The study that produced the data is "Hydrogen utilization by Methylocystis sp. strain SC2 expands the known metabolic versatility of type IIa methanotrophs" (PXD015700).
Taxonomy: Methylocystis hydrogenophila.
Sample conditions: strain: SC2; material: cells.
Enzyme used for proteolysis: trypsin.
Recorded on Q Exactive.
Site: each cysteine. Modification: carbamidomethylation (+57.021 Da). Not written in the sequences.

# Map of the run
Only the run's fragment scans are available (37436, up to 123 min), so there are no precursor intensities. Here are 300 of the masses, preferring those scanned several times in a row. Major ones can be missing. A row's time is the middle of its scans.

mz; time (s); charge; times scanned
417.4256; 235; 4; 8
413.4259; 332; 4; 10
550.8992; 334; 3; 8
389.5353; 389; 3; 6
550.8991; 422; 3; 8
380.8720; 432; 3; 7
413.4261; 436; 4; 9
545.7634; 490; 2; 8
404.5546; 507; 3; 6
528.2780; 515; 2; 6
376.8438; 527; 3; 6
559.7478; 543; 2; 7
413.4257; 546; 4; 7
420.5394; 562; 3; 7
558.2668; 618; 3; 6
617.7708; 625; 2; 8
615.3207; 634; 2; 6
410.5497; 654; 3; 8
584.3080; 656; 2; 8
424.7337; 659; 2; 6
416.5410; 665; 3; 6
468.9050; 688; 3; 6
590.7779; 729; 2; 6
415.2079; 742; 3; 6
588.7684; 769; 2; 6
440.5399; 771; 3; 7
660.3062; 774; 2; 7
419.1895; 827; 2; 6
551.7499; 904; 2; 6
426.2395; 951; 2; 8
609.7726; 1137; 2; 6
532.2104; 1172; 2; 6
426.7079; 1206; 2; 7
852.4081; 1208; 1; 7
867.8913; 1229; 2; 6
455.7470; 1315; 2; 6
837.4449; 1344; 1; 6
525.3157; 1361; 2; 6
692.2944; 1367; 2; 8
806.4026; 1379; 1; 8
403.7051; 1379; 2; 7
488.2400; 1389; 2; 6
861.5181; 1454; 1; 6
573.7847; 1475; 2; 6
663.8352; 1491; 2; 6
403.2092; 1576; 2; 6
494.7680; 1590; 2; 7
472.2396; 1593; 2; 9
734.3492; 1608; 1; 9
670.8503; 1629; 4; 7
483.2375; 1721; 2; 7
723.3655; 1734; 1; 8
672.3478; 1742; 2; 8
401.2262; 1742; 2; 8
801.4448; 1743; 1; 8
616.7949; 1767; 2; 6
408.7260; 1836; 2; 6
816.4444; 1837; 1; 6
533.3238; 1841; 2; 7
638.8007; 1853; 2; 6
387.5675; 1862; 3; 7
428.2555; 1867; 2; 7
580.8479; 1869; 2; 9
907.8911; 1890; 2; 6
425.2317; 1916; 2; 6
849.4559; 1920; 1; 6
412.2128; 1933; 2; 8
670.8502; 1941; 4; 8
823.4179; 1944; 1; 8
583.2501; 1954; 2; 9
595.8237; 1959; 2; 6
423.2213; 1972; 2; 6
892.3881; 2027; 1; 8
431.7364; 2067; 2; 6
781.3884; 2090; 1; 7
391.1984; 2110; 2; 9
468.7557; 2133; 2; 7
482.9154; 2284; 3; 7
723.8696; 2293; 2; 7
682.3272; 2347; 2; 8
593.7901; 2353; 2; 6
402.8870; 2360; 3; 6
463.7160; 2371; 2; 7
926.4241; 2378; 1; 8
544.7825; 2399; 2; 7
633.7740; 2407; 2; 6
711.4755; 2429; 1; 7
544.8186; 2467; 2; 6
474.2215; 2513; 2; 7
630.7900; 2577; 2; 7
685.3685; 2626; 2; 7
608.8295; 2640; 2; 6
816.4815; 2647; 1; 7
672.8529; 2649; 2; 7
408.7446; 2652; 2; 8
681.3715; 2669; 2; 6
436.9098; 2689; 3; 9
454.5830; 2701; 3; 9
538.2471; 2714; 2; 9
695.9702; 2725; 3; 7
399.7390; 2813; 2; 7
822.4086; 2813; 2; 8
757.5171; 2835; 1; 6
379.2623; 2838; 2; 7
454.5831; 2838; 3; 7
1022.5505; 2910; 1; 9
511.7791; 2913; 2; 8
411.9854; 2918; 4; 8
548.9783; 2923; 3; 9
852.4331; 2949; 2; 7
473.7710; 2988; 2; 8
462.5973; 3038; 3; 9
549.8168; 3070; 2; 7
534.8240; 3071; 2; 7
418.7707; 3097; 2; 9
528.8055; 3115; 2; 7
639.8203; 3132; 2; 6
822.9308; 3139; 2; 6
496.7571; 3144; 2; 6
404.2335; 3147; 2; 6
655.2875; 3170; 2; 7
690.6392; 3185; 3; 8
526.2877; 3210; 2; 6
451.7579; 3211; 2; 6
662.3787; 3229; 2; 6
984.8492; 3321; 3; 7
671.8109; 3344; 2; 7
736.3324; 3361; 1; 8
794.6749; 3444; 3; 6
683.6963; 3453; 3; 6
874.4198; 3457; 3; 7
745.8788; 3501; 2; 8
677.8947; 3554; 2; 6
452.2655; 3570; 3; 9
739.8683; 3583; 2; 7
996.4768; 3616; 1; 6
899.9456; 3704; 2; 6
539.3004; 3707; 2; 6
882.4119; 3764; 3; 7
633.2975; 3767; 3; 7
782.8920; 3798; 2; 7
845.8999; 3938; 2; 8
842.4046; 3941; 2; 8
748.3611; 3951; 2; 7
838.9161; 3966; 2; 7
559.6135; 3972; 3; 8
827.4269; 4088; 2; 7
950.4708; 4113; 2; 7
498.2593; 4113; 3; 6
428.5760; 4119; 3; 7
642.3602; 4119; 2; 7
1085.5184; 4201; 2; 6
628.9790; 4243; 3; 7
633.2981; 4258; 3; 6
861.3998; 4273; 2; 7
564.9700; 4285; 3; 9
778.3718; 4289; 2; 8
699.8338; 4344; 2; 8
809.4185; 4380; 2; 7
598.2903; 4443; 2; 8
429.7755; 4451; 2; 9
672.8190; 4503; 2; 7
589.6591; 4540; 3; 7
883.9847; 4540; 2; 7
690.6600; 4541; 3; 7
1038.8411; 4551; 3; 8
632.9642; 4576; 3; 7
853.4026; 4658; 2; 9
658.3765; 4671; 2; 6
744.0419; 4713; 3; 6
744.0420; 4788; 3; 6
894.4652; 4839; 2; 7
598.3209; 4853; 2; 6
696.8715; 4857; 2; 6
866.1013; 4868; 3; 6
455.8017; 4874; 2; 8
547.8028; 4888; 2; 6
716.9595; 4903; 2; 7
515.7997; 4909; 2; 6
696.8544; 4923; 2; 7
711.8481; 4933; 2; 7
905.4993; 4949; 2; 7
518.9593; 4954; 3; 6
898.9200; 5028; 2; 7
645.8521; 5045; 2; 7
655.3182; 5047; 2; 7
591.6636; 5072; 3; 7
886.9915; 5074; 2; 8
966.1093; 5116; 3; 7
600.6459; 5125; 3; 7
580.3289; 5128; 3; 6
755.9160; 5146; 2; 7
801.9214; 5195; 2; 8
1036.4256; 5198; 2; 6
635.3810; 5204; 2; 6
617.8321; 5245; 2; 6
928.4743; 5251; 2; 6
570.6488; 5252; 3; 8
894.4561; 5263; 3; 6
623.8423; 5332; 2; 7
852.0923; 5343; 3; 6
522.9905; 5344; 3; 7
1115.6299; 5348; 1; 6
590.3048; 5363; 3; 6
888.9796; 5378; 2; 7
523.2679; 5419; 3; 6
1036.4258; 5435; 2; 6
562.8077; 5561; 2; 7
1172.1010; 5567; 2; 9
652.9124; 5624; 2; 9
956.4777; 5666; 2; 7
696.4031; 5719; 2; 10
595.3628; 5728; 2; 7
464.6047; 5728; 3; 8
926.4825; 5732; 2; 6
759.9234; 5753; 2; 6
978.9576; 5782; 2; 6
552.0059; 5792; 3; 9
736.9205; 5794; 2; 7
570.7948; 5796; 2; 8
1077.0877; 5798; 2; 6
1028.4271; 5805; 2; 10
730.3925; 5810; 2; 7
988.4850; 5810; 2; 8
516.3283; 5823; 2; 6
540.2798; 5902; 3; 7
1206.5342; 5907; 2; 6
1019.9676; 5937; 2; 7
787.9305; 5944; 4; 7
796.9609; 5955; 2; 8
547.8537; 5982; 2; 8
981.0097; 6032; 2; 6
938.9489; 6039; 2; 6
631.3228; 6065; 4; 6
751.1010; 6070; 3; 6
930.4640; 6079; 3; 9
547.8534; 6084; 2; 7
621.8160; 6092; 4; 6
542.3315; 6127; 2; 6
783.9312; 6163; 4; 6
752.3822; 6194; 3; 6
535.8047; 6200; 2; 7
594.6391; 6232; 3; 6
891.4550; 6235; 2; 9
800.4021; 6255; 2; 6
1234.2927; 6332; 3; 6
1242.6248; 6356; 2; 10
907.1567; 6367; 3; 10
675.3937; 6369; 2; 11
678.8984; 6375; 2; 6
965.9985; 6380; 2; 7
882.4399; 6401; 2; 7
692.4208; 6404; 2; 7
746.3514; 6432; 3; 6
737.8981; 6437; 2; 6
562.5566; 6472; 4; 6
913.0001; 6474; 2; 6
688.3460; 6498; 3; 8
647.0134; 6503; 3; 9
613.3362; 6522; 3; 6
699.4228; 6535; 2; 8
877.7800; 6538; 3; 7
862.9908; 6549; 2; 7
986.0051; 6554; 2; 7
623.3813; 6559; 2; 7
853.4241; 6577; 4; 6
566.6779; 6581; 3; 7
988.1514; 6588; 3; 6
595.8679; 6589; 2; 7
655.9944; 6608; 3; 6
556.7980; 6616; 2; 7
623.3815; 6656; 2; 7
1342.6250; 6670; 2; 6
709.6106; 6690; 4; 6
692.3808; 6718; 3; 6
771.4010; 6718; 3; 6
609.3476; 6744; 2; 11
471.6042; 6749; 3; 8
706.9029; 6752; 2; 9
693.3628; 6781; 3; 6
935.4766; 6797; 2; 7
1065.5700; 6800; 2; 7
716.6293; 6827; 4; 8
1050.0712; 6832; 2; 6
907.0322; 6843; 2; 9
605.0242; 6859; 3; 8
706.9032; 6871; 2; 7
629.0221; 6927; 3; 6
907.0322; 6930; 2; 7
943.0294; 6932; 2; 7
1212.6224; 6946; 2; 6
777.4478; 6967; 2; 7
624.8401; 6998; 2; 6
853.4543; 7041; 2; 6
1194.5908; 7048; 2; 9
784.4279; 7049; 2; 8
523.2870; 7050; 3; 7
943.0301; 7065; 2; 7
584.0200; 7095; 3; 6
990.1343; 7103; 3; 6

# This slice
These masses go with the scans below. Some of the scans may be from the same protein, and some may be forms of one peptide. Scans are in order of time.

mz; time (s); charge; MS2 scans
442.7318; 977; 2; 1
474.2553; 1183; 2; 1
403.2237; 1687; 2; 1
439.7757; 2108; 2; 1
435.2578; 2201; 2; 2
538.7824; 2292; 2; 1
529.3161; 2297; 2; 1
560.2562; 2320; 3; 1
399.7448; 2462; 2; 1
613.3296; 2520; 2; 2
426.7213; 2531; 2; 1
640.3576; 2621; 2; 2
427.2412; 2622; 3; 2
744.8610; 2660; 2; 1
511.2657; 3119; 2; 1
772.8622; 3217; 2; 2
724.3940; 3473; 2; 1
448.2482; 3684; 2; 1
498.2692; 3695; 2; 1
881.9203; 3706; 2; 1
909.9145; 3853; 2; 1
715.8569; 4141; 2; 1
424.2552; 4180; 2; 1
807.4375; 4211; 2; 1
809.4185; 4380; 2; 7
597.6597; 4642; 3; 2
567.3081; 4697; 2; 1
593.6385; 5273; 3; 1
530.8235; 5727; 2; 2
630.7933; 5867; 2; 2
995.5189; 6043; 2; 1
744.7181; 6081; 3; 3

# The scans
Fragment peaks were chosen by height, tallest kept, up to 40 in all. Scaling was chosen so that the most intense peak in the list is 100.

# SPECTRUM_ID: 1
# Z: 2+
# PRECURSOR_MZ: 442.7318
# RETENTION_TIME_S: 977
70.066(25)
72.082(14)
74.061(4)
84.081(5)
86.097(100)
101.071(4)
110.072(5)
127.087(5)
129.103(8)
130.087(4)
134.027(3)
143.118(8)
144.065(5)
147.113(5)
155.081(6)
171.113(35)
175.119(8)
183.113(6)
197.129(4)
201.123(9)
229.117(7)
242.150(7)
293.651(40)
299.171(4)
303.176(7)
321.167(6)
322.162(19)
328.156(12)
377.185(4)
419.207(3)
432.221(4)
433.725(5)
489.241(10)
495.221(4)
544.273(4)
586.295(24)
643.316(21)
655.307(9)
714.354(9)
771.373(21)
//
Likeliest peptide: LGAGPGEAGR
Assignment confidence: very strong, 99%
From: a variant or close relative of peptidoglycan lytic exotransglycosylase (F7D13_09315, A0ABX6EIG1, Methylocystis rosea)
Assigned peaks:
175.119,y1
303.176,y3
432.221,y4
489.241,y5
586.295,y6
293.651,y6^2
643.316,y7
322.162,y7^2
714.354,y8
771.373,y9
171.113,b2
242.150,b3
299.171,b4
377.185,y9-H2O^2
143.118,a2
433.725,precursor-H2O^2
127.087,int(GP-CO)
155.081,int(GP)
70.066,immonium P
86.097,immonium L/I

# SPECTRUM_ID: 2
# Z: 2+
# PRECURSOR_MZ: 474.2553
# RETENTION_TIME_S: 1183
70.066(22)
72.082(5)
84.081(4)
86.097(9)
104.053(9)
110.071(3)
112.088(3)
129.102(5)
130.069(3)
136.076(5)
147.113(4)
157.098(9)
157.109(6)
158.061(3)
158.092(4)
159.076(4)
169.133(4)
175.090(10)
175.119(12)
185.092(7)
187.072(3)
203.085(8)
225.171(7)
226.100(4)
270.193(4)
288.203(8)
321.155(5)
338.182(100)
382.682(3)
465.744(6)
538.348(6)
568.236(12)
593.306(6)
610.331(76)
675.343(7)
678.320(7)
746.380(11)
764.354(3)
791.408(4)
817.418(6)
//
Likeliest peptide: not identified

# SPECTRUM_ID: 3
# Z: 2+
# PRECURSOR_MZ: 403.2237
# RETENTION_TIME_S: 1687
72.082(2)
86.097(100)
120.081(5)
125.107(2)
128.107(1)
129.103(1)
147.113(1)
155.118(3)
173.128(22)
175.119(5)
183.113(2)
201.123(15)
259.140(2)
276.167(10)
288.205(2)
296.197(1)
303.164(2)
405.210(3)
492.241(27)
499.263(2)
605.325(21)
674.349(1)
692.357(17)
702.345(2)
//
Likeliest peptide: LSISETR
Assignment confidence: very strong, 99%
From: DUF465 domain-containing protein (F7D13_03275, A0ABX6EE65, Methylocystis rosea)
Assigned peaks:
175.119,y1
276.167,y2
405.210,y3
492.241,y4
605.325,y5
303.164,y5^2
692.357,y6
201.123,b2
259.140,y2-NH3
674.349,y6-H2O
183.113,b2-H2O
296.197,b3-H2O
173.128,a2
86.097,immonium L/I

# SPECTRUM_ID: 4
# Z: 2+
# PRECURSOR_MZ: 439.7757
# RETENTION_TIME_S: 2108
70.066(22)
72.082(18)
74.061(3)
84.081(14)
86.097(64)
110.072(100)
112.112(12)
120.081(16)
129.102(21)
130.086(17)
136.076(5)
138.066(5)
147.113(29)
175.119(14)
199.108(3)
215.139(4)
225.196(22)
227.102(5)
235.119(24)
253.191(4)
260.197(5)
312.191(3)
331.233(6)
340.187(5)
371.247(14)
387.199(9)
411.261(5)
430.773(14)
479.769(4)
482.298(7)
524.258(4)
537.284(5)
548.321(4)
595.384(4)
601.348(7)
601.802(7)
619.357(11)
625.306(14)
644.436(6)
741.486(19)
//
Likeliest peptide: HPTLVAIK
Assignment confidence: very strong, 99%
From: NnrU family protein (EHO51_12355, A0A3G8M6T3, Methylocystis rosea)
Assigned peaks:
147.113,y1
260.197,y2
331.233,y3
644.436,y6
741.486,y7
371.247,y7^2
235.119,b2
548.321,b5
619.357,b6
129.102,y1-H2O
130.086,y1-NH3
601.348,b6-H2O
430.773,precursor-H2O^2
199.108,int(PT)
215.139,int(TL)
312.191,int(PTL)
411.261,int(PTLV)
482.298,int(PTLVA)
595.384,int(PTLVAI)
70.066,immonium P
72.082,immonium V
74.061,immonium T
84.081,immonium K-NH3
86.097,immonium L/I
110.072,immonium H

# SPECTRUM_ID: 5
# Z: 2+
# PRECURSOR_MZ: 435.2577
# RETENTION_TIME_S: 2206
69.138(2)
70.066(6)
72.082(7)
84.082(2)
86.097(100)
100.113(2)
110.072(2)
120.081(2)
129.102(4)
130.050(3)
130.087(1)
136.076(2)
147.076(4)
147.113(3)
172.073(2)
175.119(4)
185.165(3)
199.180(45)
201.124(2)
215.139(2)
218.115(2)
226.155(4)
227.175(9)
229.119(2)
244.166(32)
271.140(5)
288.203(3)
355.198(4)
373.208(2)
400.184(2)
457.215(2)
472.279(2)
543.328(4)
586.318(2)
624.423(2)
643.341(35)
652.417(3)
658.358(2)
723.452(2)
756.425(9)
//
Likeliest peptide: LLGNVEPK
Assignment confidence: very strong, 99%
From: 3-oxoacyl-[acyl-carrier-protein] synthase 2 (fabF, A0ABX6EIP6, Methylocystis rosea)
Assigned peaks:
147.113,y1
244.166,y2
373.208,y3
472.279,y4
586.318,y5
643.341,y6
756.425,y7
227.175,b2
129.102,y1-H2O
130.087,y1-NH3
226.155,y2-H2O
355.198,y3-H2O
199.180,a2
172.073,int(GN)
201.124,int(VE-CO)
229.119,int(VE)
271.140,int(GNV)
400.184,int(GNVE)
70.066,immonium P
72.082,immonium V
84.082,immonium K-NH3
86.097,immonium L/I

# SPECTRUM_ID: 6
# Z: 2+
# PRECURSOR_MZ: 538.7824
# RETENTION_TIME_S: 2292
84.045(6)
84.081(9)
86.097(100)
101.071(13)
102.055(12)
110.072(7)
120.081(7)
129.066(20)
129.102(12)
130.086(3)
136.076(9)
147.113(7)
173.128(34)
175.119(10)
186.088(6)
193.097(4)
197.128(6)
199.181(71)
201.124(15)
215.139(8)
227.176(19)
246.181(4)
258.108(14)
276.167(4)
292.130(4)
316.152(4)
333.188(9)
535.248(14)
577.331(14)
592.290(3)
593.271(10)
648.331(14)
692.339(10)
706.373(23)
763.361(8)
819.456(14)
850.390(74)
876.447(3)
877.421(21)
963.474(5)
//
Likeliest peptide: LISDISDASR
Assignment confidence: very strong, 99%
From: histidine kinase (F7D13_11275, A0ABX6EII5, Methylocystis rosea)
Assigned peaks:
175.119,y1
333.188,y3
535.248,y5
648.331,y6
763.361,y7
850.390,y8
963.474,y9
227.176,b2
316.152,y6-NH3^2
199.181,a2
173.128,int(IS-CO)
201.124,int(IS)
86.097,immonium L/I

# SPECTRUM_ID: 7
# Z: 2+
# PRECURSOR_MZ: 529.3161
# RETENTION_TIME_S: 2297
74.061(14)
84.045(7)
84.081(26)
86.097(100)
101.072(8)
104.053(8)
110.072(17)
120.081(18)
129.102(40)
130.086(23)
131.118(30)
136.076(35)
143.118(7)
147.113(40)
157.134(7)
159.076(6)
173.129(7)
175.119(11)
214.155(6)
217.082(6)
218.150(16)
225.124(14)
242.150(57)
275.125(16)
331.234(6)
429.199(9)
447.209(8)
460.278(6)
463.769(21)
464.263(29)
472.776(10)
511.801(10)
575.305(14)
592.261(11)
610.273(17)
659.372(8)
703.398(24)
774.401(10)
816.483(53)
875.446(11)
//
Likeliest peptide: LQIKDELAK
Assignment confidence: very strong, 99%
From: DUF465 domain-containing protein (F7D13_03275, A0ABX6EE65, Methylocystis rosea)
Assigned peaks:
147.113,y1
218.150,y2
331.234,y3
460.278,y4
575.305,y5
703.398,y6
816.483,y7
472.776,y8^2
242.150,b2
129.102,y1-H2O
130.086,y1-NH3
463.769,y8-H2O^2
464.263,y8-NH3^2
225.124,b2-NH3
214.155,a2
429.199,int(DELA)
84.045,immonium E-H2O
84.081,immonium K-NH3
86.097,immonium L/I
101.072,immonium Q

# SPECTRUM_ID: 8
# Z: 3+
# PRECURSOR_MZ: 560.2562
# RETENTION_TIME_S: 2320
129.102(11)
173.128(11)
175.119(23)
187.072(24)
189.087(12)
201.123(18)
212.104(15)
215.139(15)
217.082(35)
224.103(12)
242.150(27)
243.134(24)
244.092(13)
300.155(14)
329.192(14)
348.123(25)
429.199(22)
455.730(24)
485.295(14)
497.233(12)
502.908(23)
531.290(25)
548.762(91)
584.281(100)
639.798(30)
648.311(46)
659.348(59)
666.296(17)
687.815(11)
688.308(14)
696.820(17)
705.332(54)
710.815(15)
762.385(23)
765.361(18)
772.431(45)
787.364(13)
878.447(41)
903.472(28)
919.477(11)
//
Likeliest peptide: DGPNQAGEYFDRPGR
Assignment confidence: very strong, 99%
From: Cytochrome c1 (F7D13_01000, A0ABX6EQI8, Methylocystis rosea)
Assigned peaks:
175.119,y1
329.192,y3
485.295,y4
455.730,y7^2
548.762,y9^2
584.281,y10^2
648.311,y11^2
705.332,y12^2
502.908,y13^3
639.798,y11-NH3^2
696.820,y12-NH3^2

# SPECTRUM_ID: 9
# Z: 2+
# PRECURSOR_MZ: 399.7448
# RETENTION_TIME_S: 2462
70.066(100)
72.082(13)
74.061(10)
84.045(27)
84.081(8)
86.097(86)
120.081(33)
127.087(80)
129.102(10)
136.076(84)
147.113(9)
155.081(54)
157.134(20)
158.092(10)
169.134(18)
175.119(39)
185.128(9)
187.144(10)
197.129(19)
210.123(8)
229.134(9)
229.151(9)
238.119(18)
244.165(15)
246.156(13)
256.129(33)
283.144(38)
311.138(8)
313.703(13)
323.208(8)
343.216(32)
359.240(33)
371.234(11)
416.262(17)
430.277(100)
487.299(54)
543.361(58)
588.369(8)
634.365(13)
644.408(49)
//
Likeliest peptide: GPTLAIAR
Assignment confidence: very strong, 99%
From: SIS domain-containing protein (F7D13_07170, A0ABX6EHA9, Methylocystis rosea)
Assigned peaks:
175.119,y1
246.156,y2
359.240,y3
430.277,y4
543.361,y5
644.408,y6
371.234,y7^2
155.081,b2
256.129,b3
158.092,y1-NH3
313.703,y6-H2O^2
238.119,b3-H2O
127.087,a2
157.134,int(LA-CO)
185.128,int(LA)
70.066,immonium P
74.061,immonium T
86.097,immonium L/I

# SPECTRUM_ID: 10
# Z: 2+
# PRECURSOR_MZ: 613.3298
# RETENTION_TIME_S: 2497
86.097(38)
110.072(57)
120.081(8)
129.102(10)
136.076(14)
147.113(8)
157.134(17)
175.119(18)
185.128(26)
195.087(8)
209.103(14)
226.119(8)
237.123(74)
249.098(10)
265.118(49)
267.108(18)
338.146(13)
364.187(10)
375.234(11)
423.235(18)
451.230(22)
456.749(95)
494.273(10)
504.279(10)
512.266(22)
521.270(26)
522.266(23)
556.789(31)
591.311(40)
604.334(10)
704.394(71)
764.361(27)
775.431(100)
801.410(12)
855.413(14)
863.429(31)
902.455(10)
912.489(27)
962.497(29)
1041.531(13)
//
Likeliest peptide: LAEHALSELSR
Assignment confidence: very strong, 99%
From: Glycerol-3-phosphate dehydrogenase (F7D13_14865, A0ABX6EPB0, Methylocystis rosea)
Assigned peaks:
175.119,y1
375.234,y3
504.279,y4
591.311,y5
704.394,y6
775.431,y7
912.489,y8
456.749,y8^2
1041.531,y9
521.270,y9^2
556.789,y10^2
185.128,b2
451.230,b4
522.266,b5
512.266,y9-H2O^2
157.134,a2
423.235,a4
494.273,a5
209.103,int(HA)
249.098,int(EH-H2O)
267.108,int(EH)
338.146,int(AEH)
86.097,immonium L/I
110.072,immonium H

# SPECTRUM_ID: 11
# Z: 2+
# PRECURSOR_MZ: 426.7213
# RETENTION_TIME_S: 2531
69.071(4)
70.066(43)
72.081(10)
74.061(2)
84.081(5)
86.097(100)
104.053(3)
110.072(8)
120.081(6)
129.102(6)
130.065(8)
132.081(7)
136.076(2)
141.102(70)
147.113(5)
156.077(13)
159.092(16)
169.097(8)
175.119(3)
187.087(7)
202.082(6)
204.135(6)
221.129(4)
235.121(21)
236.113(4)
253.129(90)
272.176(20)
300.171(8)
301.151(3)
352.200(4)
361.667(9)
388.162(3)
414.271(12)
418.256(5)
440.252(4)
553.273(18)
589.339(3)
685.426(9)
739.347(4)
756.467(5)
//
Likeliest peptide: IWSNVPH
Assignment confidence: strong, 95%
From: Cytochrome c1 (F7D13_01000, A0ABX6EQI8, Methylocystis rosea)
Assigned peaks:
156.077,y1
253.129,y2
352.200,y3
553.273,y5
739.347,y6
300.171,b2
235.121,y2-H2O
361.667,y6-NH3^2
272.176,a2
202.082,int(SN)
301.151,int(SNV)
388.162,int(WSN)
70.066,immonium P
72.081,immonium V
86.097,immonium L/I
110.072,immonium H
159.092,immonium W

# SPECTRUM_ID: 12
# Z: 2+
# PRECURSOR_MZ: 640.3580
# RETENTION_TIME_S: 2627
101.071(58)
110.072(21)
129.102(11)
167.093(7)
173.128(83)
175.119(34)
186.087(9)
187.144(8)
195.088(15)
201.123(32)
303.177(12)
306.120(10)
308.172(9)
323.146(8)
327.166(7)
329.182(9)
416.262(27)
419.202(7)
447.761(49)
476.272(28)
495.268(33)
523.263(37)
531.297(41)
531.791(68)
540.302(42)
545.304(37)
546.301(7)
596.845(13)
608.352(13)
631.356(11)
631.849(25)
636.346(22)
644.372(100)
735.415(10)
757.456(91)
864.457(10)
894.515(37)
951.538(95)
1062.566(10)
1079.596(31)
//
Likeliest peptide: SLQGHIVELQR
Assignment confidence: very strong, 99%
From: DUF465 domain-containing protein (F7D13_03275, A0ABX6EE65, Methylocystis rosea)
Assigned peaks:
175.119,y1
303.177,y2
416.262,y3
545.304,y4
644.372,y5
757.456,y6
894.515,y7
447.761,y7^2
951.538,y8
476.272,y8^2
1079.596,y9
540.302,y9^2
596.845,y10^2
201.123,b2
329.182,b3
523.263,b5
636.346,b6
735.415,b7
864.457,b8
1062.566,y9-NH3
531.297,y9-H2O^2
531.791,y9-NH3^2
173.128,a2
495.268,a5
608.352,a6
631.356,precursor-H2O^2
631.849,precursor-NH3^2
167.093,int(GH-CO)
186.087,int(QG)
195.088,int(GH)
308.172,int(GHI)
323.146,int(QGH)
101.071,immonium Q
110.072,immonium H

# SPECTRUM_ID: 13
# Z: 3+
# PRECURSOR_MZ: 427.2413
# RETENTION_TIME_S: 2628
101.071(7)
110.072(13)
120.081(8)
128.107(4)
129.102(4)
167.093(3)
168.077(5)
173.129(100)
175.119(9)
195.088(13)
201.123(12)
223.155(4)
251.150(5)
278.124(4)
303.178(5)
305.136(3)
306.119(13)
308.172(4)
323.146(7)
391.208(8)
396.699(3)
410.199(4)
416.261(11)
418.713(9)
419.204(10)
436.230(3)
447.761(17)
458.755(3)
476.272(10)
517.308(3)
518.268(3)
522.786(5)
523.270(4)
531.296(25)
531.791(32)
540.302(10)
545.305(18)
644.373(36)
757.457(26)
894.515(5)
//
Same neutral mass as scan 12, at another charge and at about the same time. The peaks in common include that scan's y3, y4, y5, y6, y7, y7^2, y8^2 and y9^2.
Likeliest peptide: SLQGHIVELQR
Assignment confidence: very strong, 99%
From: DUF465 domain-containing protein (F7D13_03275, A0ABX6EE65, Methylocystis rosea)
Assigned peaks:
175.119,y1
303.178,y2
416.261,y3
545.305,y4
644.373,y5
757.457,y6
894.515,y7
447.761,y7^2
476.272,y8^2
540.302,y9^2
201.123,b2
531.296,y9-H2O^2
531.791,y9-NH3^2
173.129,a2
167.093,int(GH-CO)
195.088,int(GH)
223.155,int(HI-CO)
251.150,int(HI)
308.172,int(GHI)
323.146,int(QGH)
436.230,int(LQGH)
101.071,immonium Q
110.072,immonium H

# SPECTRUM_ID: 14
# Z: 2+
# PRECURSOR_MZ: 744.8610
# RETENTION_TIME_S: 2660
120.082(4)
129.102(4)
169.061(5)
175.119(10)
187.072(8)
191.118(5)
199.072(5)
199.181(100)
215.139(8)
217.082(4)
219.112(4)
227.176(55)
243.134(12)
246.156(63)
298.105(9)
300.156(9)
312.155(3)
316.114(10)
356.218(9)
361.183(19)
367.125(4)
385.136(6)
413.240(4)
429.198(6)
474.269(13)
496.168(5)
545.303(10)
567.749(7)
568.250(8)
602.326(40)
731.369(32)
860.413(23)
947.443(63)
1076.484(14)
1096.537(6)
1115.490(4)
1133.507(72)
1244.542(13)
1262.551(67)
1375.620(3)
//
Likeliest peptide: LLEGESEEGAIDAR
Assignment confidence: very strong, 99%
From: Histidine phosphotransferase (EHO51_01795, A0A3G8M0Y5, Methylocystis rosea)
Assigned peaks:
175.119,y1
246.156,y2
361.183,y3
474.269,y4
545.303,y5
602.326,y6
731.369,y7
860.413,y8
947.443,y9
1076.484,y10
1133.507,y11
1262.551,y12
227.176,b2
356.218,b3
413.240,b4
1115.490,y11-H2O
1244.542,y12-H2O
199.181,a2
169.061,int(EG-H2O)
187.072,int(EG)
199.072,int(ES-H2O)
215.139,int(LE-CO)
217.082,int(ES)
243.134,int(LE)
298.105,int(EGE-H2O)
300.156,int(LEG)
316.114,int(EGE)
429.198,int(LEGE)

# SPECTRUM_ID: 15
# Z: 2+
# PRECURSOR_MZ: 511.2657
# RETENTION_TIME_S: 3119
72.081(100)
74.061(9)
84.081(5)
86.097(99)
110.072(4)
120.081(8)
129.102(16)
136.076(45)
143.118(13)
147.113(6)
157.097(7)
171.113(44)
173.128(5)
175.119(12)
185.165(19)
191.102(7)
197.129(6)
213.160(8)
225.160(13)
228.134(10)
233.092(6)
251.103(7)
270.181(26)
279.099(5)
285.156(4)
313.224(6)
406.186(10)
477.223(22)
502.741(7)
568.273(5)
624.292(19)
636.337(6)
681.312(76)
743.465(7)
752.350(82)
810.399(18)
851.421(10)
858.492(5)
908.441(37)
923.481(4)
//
Likeliest peptide: IGVAGFAACR
Assignment confidence: very strong, 99%
From: 3-oxoacyl-[acyl-carrier-protein] synthase 2 (fabF, A0ABX6EIP6, Methylocystis rosea)
Assigned peaks:
175.119,y1
406.186,y3
477.223,y4
624.292,y5
681.312,y6
752.350,y7
851.421,y8
908.441,y9
171.113,b2
270.181,b3
143.118,a2
129.102,int(GV-CO)
157.097,int(GV)
228.134,int(GVA)
285.156,int(GVAG)
72.081,immonium V
86.097,immonium L/I
120.081,immonium F

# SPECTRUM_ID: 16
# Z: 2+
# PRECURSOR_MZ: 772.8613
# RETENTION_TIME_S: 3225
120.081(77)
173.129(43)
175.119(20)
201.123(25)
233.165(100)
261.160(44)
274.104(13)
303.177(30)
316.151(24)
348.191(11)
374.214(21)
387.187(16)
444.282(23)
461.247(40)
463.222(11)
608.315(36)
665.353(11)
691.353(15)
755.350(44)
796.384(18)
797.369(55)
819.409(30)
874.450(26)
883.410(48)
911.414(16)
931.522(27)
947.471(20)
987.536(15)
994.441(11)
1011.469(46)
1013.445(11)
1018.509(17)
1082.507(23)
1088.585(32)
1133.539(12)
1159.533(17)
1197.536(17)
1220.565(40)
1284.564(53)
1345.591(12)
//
Likeliest peptide: no reliable match

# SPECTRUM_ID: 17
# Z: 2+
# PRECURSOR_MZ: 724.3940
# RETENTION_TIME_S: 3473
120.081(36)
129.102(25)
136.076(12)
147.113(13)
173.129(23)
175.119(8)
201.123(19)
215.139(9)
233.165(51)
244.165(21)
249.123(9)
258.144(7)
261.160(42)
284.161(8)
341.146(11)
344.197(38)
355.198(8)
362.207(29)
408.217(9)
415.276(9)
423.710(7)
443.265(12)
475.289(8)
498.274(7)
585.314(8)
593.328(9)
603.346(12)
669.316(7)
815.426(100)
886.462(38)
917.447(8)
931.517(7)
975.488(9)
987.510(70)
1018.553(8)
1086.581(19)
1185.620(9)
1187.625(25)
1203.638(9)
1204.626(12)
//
Likeliest peptide: LFTVTAPDQTVQK
Assignment confidence: very strong, 99%
From: Putrescine-binding periplasmic protein (EHO51_05695, A0A3G8M548, Methylocystis rosea)
Assigned peaks:
147.113,y1
475.289,y4
603.346,y5
815.426,y7
408.217,y7^2
886.462,y8
987.510,y9
1086.581,y10
1187.625,y11
261.160,b2
362.207,b3
129.102,y1-H2O
258.144,y2-NH3
585.314,y11-H2O^2
344.197,b3-H2O
443.265,b4-H2O
233.165,a2
173.129,int(TV-CO)
201.123,int(TV)
249.123,int(FT)
341.146,int(PDQ)
669.316,int(PDQTVQ)
120.081,immonium F

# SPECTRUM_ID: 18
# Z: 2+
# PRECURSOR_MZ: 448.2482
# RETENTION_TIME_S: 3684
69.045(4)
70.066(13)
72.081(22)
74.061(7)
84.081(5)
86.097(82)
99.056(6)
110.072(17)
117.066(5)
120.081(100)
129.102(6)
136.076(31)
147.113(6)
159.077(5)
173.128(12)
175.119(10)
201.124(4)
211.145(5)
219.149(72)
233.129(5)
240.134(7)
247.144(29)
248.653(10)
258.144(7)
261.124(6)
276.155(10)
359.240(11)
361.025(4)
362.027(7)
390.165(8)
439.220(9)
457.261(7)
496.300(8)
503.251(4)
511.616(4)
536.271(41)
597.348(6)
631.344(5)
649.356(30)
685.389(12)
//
Likeliest peptide: FVLPYEK
Assignment confidence: very strong, 99%
From: Glycerol-3-phosphate dehydrogenase (F7D13_14865, A0ABX6EPB0, Methylocystis rosea)
Assigned peaks:
147.113,y1
276.155,y2
439.220,y3
536.271,y4
649.356,y5
247.144,b2
129.102,y1-H2O
258.144,y2-H2O
631.344,y5-H2O
219.149,a2
211.145,int(LP)
233.129,int(PY-CO)
261.124,int(PY)
390.165,int(PYE)
503.251,int(LPYE)
70.066,immonium P
72.081,immonium V
84.081,immonium K-NH3
86.097,immonium L/I
120.081,immonium F
136.076,immonium Y

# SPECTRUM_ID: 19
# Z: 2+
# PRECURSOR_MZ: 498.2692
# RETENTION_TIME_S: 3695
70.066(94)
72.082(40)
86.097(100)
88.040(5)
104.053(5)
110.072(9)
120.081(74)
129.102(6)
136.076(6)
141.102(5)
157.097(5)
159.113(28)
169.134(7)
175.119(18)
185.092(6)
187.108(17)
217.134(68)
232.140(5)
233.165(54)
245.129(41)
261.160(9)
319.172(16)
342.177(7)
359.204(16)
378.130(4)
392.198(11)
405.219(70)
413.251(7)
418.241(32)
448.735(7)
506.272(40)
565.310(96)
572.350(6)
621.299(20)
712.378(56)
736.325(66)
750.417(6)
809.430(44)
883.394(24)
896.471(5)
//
Likeliest peptide: VSPFFVSGR
Assignment confidence: very strong, 99%
From: 3-oxoacyl-[acyl-carrier-protein] synthase 2 (fabF, A0ABX6EIP6, Methylocystis rosea)
Assigned peaks:
175.119,y1
232.140,y2
319.172,y3
418.241,y4
565.310,y5
712.378,y6
809.430,y7
405.219,y7^2
896.471,y8
448.735,y8^2
187.108,b2
159.113,a2
157.097,int(SP-CO)
185.092,int(SP)
217.134,int(PF-CO)
245.129,int(PF)
392.198,int(PFF)
70.066,immonium P
72.082,immonium V
120.081,immonium F

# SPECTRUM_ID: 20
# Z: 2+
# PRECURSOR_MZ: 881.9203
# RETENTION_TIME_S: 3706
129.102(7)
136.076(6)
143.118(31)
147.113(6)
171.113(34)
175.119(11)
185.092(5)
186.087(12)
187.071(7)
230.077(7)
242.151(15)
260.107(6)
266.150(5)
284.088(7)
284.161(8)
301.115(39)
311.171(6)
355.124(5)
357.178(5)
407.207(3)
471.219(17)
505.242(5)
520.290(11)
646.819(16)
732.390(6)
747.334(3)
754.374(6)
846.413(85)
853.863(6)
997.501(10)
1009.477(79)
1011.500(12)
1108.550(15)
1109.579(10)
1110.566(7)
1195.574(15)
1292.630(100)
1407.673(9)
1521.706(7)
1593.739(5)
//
Likeliest peptide: AVANDPSVYPNDLTMR
Assignment confidence: very strong, 99%
From: Putrescine-binding periplasmic protein (EHO51_05695, A0A3G8M548, Methylocystis rosea)
Assigned peaks:
175.119,y1
407.207,y3
520.290,y4
846.413,y7
1009.477,y8
505.242,y8^2
1108.550,y9
1195.574,y10
1292.630,y11
646.819,y11^2
1521.706,y13
171.113,b2
242.151,b3
471.219,b5
754.374,b8
143.118,a2
185.092,int(PS)
186.087,int(AN)
230.077,int(ND)
266.150,int(PSV-H2O)
284.161,int(PSV)
301.115,int(AND)
136.076,immonium Y

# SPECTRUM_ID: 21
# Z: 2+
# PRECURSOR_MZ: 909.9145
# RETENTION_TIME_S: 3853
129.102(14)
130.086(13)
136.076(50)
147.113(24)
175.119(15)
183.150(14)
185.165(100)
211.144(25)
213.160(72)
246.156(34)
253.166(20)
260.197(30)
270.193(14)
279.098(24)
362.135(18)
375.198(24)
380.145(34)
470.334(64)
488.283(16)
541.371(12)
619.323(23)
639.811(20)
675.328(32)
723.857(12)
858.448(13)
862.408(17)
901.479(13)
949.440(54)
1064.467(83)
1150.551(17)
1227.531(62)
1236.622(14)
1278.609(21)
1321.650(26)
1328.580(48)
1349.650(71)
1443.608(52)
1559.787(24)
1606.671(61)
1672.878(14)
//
Likeliest peptide: VIYDTYDSNEMLEAR
Assignment confidence: very strong, 99%
From: Putrescine-binding periplasmic protein (EHO51_05695, A0A3G8M548, Methylocystis rosea)
Assigned peaks:
175.119,y1
246.156,y2
375.198,y3
488.283,y4
619.323,y5
862.408,y7
949.440,y8
1064.467,y9
1227.531,y10
1328.580,y11
1443.608,y12
1606.671,y13
213.160,b2
185.165,a2
279.098,int(YD)
362.135,int(YDT-H2O)
380.145,int(YDT)
136.076,immonium Y

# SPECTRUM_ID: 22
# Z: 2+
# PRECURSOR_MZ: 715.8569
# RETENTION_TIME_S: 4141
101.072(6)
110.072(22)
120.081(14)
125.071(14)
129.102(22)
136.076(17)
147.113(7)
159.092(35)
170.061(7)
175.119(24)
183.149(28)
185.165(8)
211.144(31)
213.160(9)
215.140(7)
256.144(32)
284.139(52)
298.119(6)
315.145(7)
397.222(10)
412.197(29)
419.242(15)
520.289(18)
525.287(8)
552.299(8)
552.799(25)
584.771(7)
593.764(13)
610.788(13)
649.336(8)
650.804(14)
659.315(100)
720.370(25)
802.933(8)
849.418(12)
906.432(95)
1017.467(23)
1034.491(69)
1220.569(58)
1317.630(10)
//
Likeliest peptide: IPWQGEAETPFR
Assignment confidence: very strong, 99%
From: peptidoglycan lytic exotransglycosylase (F7D13_09315, A0ABX6EIG1, Methylocystis rosea)
Assigned peaks:
175.119,y1
419.242,y3
520.289,y4
649.336,y5
720.370,y6
849.418,y7
906.432,y8
1034.491,y9
1220.569,y10
610.788,y10^2
1317.630,y11
659.315,y11^2
211.144,b2
397.222,b3
525.287,b4
1017.467,y9-NH3
650.804,y11-NH3^2
183.149,a2
256.144,int(PW-CO)
284.139,int(PW)
315.145,int(WQ)
412.197,int(PWQ)
101.072,immonium Q
120.081,immonium F
159.092,immonium W

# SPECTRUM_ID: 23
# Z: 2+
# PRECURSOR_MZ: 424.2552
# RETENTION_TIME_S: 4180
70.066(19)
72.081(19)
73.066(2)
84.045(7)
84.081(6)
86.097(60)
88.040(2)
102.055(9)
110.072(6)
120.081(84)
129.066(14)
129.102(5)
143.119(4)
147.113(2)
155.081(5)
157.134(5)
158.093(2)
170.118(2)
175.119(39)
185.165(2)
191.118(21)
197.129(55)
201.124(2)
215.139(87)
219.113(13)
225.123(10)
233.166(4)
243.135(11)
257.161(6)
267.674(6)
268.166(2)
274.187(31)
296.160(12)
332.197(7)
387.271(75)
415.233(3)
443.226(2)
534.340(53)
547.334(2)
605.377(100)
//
Likeliest peptide: EIAFLVR
Assignment confidence: very strong, 99%
From: Efflux RND transporter periplasmic adaptor subunit (EHO51_11905, A0A3G8M5V7, Methylocystis rosea)
Assigned peaks:
175.119,y1
274.187,y2
387.271,y3
534.340,y4
267.674,y4^2
605.377,y5
243.135,b2
158.093,y1-NH3
257.161,y2-NH3
225.123,b2-H2O
296.160,b3-H2O
443.226,b4-H2O
102.055,a1
215.139,a2
191.118,int(AF-CO)
219.113,int(AF)
332.197,int(IAF)
72.081,immonium V
84.045,immonium E-H2O
86.097,immonium L/I
120.081,immonium F

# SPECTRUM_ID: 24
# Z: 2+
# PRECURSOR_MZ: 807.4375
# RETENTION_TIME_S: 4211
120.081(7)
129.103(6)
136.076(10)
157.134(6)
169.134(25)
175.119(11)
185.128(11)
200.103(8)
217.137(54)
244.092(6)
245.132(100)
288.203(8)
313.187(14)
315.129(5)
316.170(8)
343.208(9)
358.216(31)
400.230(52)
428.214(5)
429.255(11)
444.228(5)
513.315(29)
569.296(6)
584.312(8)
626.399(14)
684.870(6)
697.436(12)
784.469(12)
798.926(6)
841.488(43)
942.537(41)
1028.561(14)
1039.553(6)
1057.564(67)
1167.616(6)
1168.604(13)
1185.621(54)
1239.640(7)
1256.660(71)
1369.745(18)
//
Likeliest peptide: LMIAQDTGSAIIGPAR
Assignment confidence: very strong, 99%
From: peptidoglycan lytic exotransglycosylase (F7D13_09315, A0ABX6EIG1, Methylocystis rosea)
Assigned peaks:
175.119,y1
343.208,y3
400.230,y4
513.315,y5
626.399,y6
697.436,y7
784.469,y8
841.488,y9
942.537,y10
1057.564,y11
1185.621,y12
1256.660,y13
1369.745,y14
245.132,b2
358.216,b3
429.255,b4
1039.553,y11-H2O
1167.616,y12-H2O
1168.604,y12-NH3
584.312,y12-H2O^2
1239.640,y13-NH3
217.137,a2
798.926,precursor-NH3^2
157.134,int(IA-CO)
185.128,int(IA)
200.103,int(AQ)
244.092,int(QD)
313.187,int(IAQ)
315.129,int(AQD)
316.170,int(MIA)
428.214,int(IAQD)
444.228,int(MIAQ)

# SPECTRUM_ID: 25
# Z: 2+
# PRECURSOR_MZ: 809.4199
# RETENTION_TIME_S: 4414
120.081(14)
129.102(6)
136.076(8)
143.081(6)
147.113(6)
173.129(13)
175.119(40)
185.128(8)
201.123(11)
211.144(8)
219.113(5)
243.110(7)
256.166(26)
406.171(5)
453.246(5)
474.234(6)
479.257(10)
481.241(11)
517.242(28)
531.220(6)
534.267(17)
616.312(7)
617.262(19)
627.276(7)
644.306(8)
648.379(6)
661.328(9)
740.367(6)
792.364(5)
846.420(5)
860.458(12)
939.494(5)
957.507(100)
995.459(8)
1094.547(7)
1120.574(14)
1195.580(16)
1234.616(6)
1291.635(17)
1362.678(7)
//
Likeliest peptide: AALAGNYPPDMSVLAK
Assignment confidence: very strong, 99%
From: Cytochrome c1 (F7D13_01000, A0ABX6EQI8, Methylocystis rosea)
Assigned peaks:
147.113,y1
648.379,y6
860.458,y8
957.507,y9
479.257,y9^2
1120.574,y10
1234.616,y11
1291.635,y12
1362.678,y13
143.081,b2
256.166,b3
661.328,b7
129.102,y1-H2O
201.123,y2-NH3
939.494,y9-H2O
481.241,b6-NH3
644.306,b7-NH3
740.367,b8-H2O
185.128,int(AL)
243.110,int(AGN)
406.171,int(AGNY)
136.076,immonium Y

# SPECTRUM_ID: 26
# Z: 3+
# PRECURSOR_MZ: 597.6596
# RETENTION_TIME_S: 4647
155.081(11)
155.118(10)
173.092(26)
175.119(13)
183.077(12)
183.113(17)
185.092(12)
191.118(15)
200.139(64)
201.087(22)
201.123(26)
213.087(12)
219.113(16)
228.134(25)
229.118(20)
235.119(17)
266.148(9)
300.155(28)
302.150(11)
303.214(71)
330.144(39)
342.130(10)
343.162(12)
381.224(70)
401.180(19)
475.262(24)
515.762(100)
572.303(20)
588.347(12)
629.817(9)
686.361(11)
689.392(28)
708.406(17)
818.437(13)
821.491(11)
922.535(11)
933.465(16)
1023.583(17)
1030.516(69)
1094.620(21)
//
Likeliest peptide: unassigned
Several fragments fit a peptide of similar m/z: EAFALDLPDETIGDKR (3+), giving y1 175.119, b2 201.087, y2 303.214, y4 475.262, y5 588.347, y6 689.392, y7 818.437, y8 933.465, y9 1030.516

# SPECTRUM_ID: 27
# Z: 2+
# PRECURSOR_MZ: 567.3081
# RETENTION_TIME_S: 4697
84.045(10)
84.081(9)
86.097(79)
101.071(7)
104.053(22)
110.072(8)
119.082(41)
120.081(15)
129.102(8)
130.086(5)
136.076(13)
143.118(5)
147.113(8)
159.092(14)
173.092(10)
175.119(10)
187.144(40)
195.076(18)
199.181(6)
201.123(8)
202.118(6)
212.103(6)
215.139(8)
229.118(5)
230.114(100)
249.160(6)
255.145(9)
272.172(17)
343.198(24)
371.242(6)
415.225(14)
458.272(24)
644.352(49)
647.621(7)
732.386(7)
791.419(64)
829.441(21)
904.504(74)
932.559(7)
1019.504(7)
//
Likeliest peptide: TQLFWSVPR
Assignment confidence: very strong, 99%
From: Histidine phosphotransferase (EHO51_01795, A0A3G8M0Y5, Methylocystis rosea)
Assigned peaks:
175.119,y1
272.172,y2
371.242,y3
458.272,y4
644.352,y5
791.419,y6
904.504,y7
230.114,b2
343.198,b3
255.145,y2-NH3
212.103,b2-H2O
202.118,a2
84.045,immonium Q-NH3
86.097,immonium L/I
101.071,immonium Q
120.081,immonium F
159.092,immonium W

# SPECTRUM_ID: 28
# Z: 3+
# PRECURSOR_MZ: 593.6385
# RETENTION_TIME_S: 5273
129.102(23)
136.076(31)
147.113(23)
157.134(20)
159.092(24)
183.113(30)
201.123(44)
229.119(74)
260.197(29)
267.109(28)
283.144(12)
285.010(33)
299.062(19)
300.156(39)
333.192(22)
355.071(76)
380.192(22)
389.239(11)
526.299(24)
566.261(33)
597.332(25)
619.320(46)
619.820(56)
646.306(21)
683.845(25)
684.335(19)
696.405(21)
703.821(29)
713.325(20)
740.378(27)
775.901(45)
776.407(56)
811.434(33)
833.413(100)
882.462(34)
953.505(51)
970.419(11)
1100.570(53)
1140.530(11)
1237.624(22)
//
Likeliest peptide: IDAIEHFAADVAHELK
Assignment confidence: very strong, 99%
From: histidine kinase (F7D13_11275, A0ABX6EII5, Methylocystis rosea)
Assigned peaks:
147.113,y1
260.197,y2
389.239,y3
526.299,y4
597.332,y5
696.405,y6
811.434,y7
882.462,y8
953.505,y9
1100.570,y10
1237.624,y11
619.320,y11^2
683.845,y12^2
740.378,y13^2
775.901,y14^2
833.413,y15^2
229.119,b2
300.156,b3
129.102,y1-H2O
201.123,a2
267.109,int(EH)
380.192,int(IEH)
619.820,y11^2 M+1
776.407,y14^2 M+1

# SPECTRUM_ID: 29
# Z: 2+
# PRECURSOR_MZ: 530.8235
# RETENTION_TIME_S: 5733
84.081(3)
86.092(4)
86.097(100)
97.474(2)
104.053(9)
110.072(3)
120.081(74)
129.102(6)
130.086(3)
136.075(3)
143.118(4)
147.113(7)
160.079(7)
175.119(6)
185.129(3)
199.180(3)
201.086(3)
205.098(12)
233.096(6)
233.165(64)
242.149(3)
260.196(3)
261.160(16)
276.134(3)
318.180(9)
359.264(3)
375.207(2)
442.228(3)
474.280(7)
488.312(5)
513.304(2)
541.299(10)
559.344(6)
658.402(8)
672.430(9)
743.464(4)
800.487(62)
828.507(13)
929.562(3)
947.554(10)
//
Likeliest peptide: LFGALAEVLK
Assignment confidence: very strong, 99%
From: Glutamine amidotransferase domain-containing protein (EHO51_06735, A0A3G8M3E9, Methylocystis rosea)
Assigned peaks:
147.113,y1
260.196,y2
359.264,y3
488.312,y4
559.344,y5
672.430,y6
743.464,y7
800.487,y8
947.554,y9
474.280,y9^2
261.160,b2
318.180,b3
129.102,y1-H2O
130.086,y1-NH3
233.165,a2
185.129,int(AL)
201.086,int(AE)
205.098,int(FG)
242.149,int(GAL)
276.134,int(FGA)
84.081,immonium K-NH3
86.097,immonium L/I
120.081,immonium F

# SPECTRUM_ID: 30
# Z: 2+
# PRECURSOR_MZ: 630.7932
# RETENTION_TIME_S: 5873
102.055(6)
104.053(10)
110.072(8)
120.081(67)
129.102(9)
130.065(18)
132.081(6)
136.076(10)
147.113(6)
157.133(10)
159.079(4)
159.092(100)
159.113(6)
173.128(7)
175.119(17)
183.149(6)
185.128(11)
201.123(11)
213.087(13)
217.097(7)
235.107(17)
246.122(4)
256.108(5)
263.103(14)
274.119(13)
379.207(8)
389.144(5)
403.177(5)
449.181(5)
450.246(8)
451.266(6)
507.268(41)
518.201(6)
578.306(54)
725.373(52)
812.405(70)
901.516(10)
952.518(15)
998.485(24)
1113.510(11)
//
Likeliest peptide: FDWSFAGAFGR
Assignment confidence: very strong, 99%
From: Cytochrome c1 (F7D13_01000, A0ABX6EQI8, Methylocystis rosea)
Assigned peaks:
175.119,y1
379.207,y3
450.246,y4
507.268,y5
578.306,y6
725.373,y7
812.405,y8
998.485,y9
1113.510,y10
263.103,b2
449.181,b3
518.201,b4-H2O
235.107,a2
246.122,int(WS-CO)
256.108,int(WS-H2O)
274.119,int(WS)
389.144,int(DWS)
120.081,immonium F
159.092,immonium W

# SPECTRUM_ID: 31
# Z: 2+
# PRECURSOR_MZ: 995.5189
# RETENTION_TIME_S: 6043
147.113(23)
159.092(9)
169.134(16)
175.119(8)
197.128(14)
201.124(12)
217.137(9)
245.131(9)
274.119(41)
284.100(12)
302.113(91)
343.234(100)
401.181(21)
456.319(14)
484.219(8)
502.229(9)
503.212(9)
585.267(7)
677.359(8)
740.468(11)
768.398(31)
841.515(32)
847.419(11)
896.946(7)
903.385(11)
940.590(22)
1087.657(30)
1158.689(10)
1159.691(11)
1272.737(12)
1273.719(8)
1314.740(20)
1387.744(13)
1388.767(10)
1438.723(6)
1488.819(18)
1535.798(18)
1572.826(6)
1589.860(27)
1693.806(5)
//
Likeliest peptide: not identified

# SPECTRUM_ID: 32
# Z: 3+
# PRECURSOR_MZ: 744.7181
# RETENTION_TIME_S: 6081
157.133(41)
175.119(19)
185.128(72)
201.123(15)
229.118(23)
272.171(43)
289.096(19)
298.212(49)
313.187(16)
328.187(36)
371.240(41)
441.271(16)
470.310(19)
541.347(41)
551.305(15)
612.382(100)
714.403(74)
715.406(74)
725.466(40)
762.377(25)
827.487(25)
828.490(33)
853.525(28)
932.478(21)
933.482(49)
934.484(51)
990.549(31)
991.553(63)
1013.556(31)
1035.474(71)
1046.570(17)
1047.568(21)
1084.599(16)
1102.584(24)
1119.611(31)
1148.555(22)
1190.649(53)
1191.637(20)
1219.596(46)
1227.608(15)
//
Likeliest peptide: RIDTFEASDLACQIAAVVPR
Assignment confidence: very strong, 99%
From: 3-oxoacyl-[acyl-carrier-protein] synthase 2 (fabF, A0ABX6EIP6, Methylocystis rosea)
Assigned peaks:
175.119,y1
272.171,y2
371.240,y3
470.310,y4
541.347,y5
612.382,y6
725.466,y7
853.525,y8
1013.556,y9
1084.599,y10
762.377,b6
1035.474,b9
1148.555,b10
1219.596,b11
313.187,int(QIA)

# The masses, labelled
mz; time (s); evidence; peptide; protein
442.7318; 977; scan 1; LGAGPGEAGR; a variant or close relative of peptidoglycan lytic exotransglycosylase (A0ABX6EIG1)
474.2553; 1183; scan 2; unknown; -
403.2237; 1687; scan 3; LSISETR; DUF465 domain-containing protein (A0ABX6EE65)
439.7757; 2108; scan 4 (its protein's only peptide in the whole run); HPTLVAIK; NnrU family protein (A0A3G8M6T3) (rests on one peptide)
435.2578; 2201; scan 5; LLGNVEPK; fabF
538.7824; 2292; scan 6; LISDISDASR; histidine kinase (A0ABX6EII5)
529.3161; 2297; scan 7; LQIKDELAK; DUF465 domain-containing protein (A0ABX6EE65)
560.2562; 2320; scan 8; DGPNQAGEYFDRPGR; Cytochrome c1 (A0ABX6EQI8)
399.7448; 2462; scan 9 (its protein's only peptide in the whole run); GPTLAIAR; SIS domain-containing protein (A0ABX6EHA9) (rests on one peptide)
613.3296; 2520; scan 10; LAEHALSELSR; Glycerol-3-phosphate dehydrogenase (A0ABX6EPB0)
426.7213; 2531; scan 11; IWSNVPH; Cytochrome c1 (A0ABX6EQI8)
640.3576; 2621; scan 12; SLQGHIVELQR; DUF465 domain-containing protein (A0ABX6EE65)
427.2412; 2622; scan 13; SLQGHIVELQR; DUF465 domain-containing protein (A0ABX6EE65)
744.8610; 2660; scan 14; LLEGESEEGAIDAR; Histidine phosphotransferase (A0A3G8M0Y5)
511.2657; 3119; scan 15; IGVAGFAACR; fabF
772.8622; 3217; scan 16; unknown; -
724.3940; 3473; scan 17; LFTVTAPDQTVQK; Putrescine-binding periplasmic protein (A0A3G8M548)
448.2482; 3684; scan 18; FVLPYEK; Glycerol-3-phosphate dehydrogenase (A0ABX6EPB0)
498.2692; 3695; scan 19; VSPFFVSGR; fabF
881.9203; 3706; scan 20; AVANDPSVYPNDLTMR; Putrescine-binding periplasmic protein (A0A3G8M548)
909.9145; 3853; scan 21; VIYDTYDSNEMLEAR; Putrescine-binding periplasmic protein (A0A3G8M548)
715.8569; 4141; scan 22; IPWQGEAETPFR; peptidoglycan lytic exotransglycosylase (A0ABX6EIG1)
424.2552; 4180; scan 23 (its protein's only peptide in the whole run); EIAFLVR; Efflux RND transporter periplasmic adaptor subunit (A0A3G8M5V7) (rests on one peptide)
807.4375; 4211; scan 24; LMIAQDTGSAIIGPAR; peptidoglycan lytic exotransglycosylase (A0ABX6EIG1)
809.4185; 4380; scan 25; AALAGNYPPDMSVLAK; Cytochrome c1 (A0ABX6EQI8)
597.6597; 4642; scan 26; unknown; -
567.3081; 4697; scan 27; TQLFWSVPR; Histidine phosphotransferase (A0A3G8M0Y5)
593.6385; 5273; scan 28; IDAIEHFAADVAHELK; histidine kinase (A0ABX6EII5)
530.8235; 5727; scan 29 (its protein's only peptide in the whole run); LFGALAEVLK; Glutamine amidotransferase domain-containing protein (A0A3G8M3E9) (rests on one peptide)
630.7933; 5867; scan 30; FDWSFAGAFGR; Cytochrome c1 (A0ABX6EQI8)
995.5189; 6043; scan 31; unknown; -
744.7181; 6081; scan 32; RIDTFEASDLACQIAAVVPR; fabF

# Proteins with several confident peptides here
- Scans 1, 22 and 24: 3 peptides of peptidoglycan lytic exotransglycosylase (F7D13_09315, A0ABX6EIG1, Methylocystis rosea) or of its close relatives.
- Scans 3, 7, 12 and 13: 3 peptides of DUF465 domain-containing protein (F7D13_03275, A0ABX6EE65, Methylocystis rosea). These scans cover residues 2-12 and 43-58 of its 59 residues.
- Scans 5, 15, 19 and 32: 4 peptides of 3-oxoacyl-[acyl-carrier-protein] synthase 2 (fabF, A0ABX6EIP6, Methylocystis rosea). These scans cover residues 35-54, 136-144, 204-213 and 329-336 of its 420 residues.
- Scans 6 and 28: 2 peptides of histidine kinase (F7D13_11275, A0ABX6EII5, Methylocystis rosea). These scans cover residues 385-400 and 439-448 of its 640 residues.
- Scans 8, 11, 25 and 30: 4 peptides of Cytochrome c1 (F7D13_01000, A0ABX6EQI8, Methylocystis rosea). These scans cover residues 59-69, 124-138, 155-170 and 298-304 of its 304 residues.
- Scans 10 and 18: 2 peptides of Glycerol-3-phosphate dehydrogenase (F7D13_14865, A0ABX6EPB0, Methylocystis rosea). These scans cover residues 86-92 and 358-368 of its 488 residues.
- Scans 14 and 27: 2 peptides of Histidine phosphotransferase (EHO51_01795, A0A3G8M0Y5, Methylocystis rosea). These scans cover residues 99-107 and 166-179 of its 228 residues.
- Scans 17, 20 and 21: 3 peptides of Putrescine-binding periplasmic protein (EHO51_05695, A0A3G8M548, Methylocystis rosea). These scans cover residues 51-65, 319-334 and 336-348 of its 361 residues.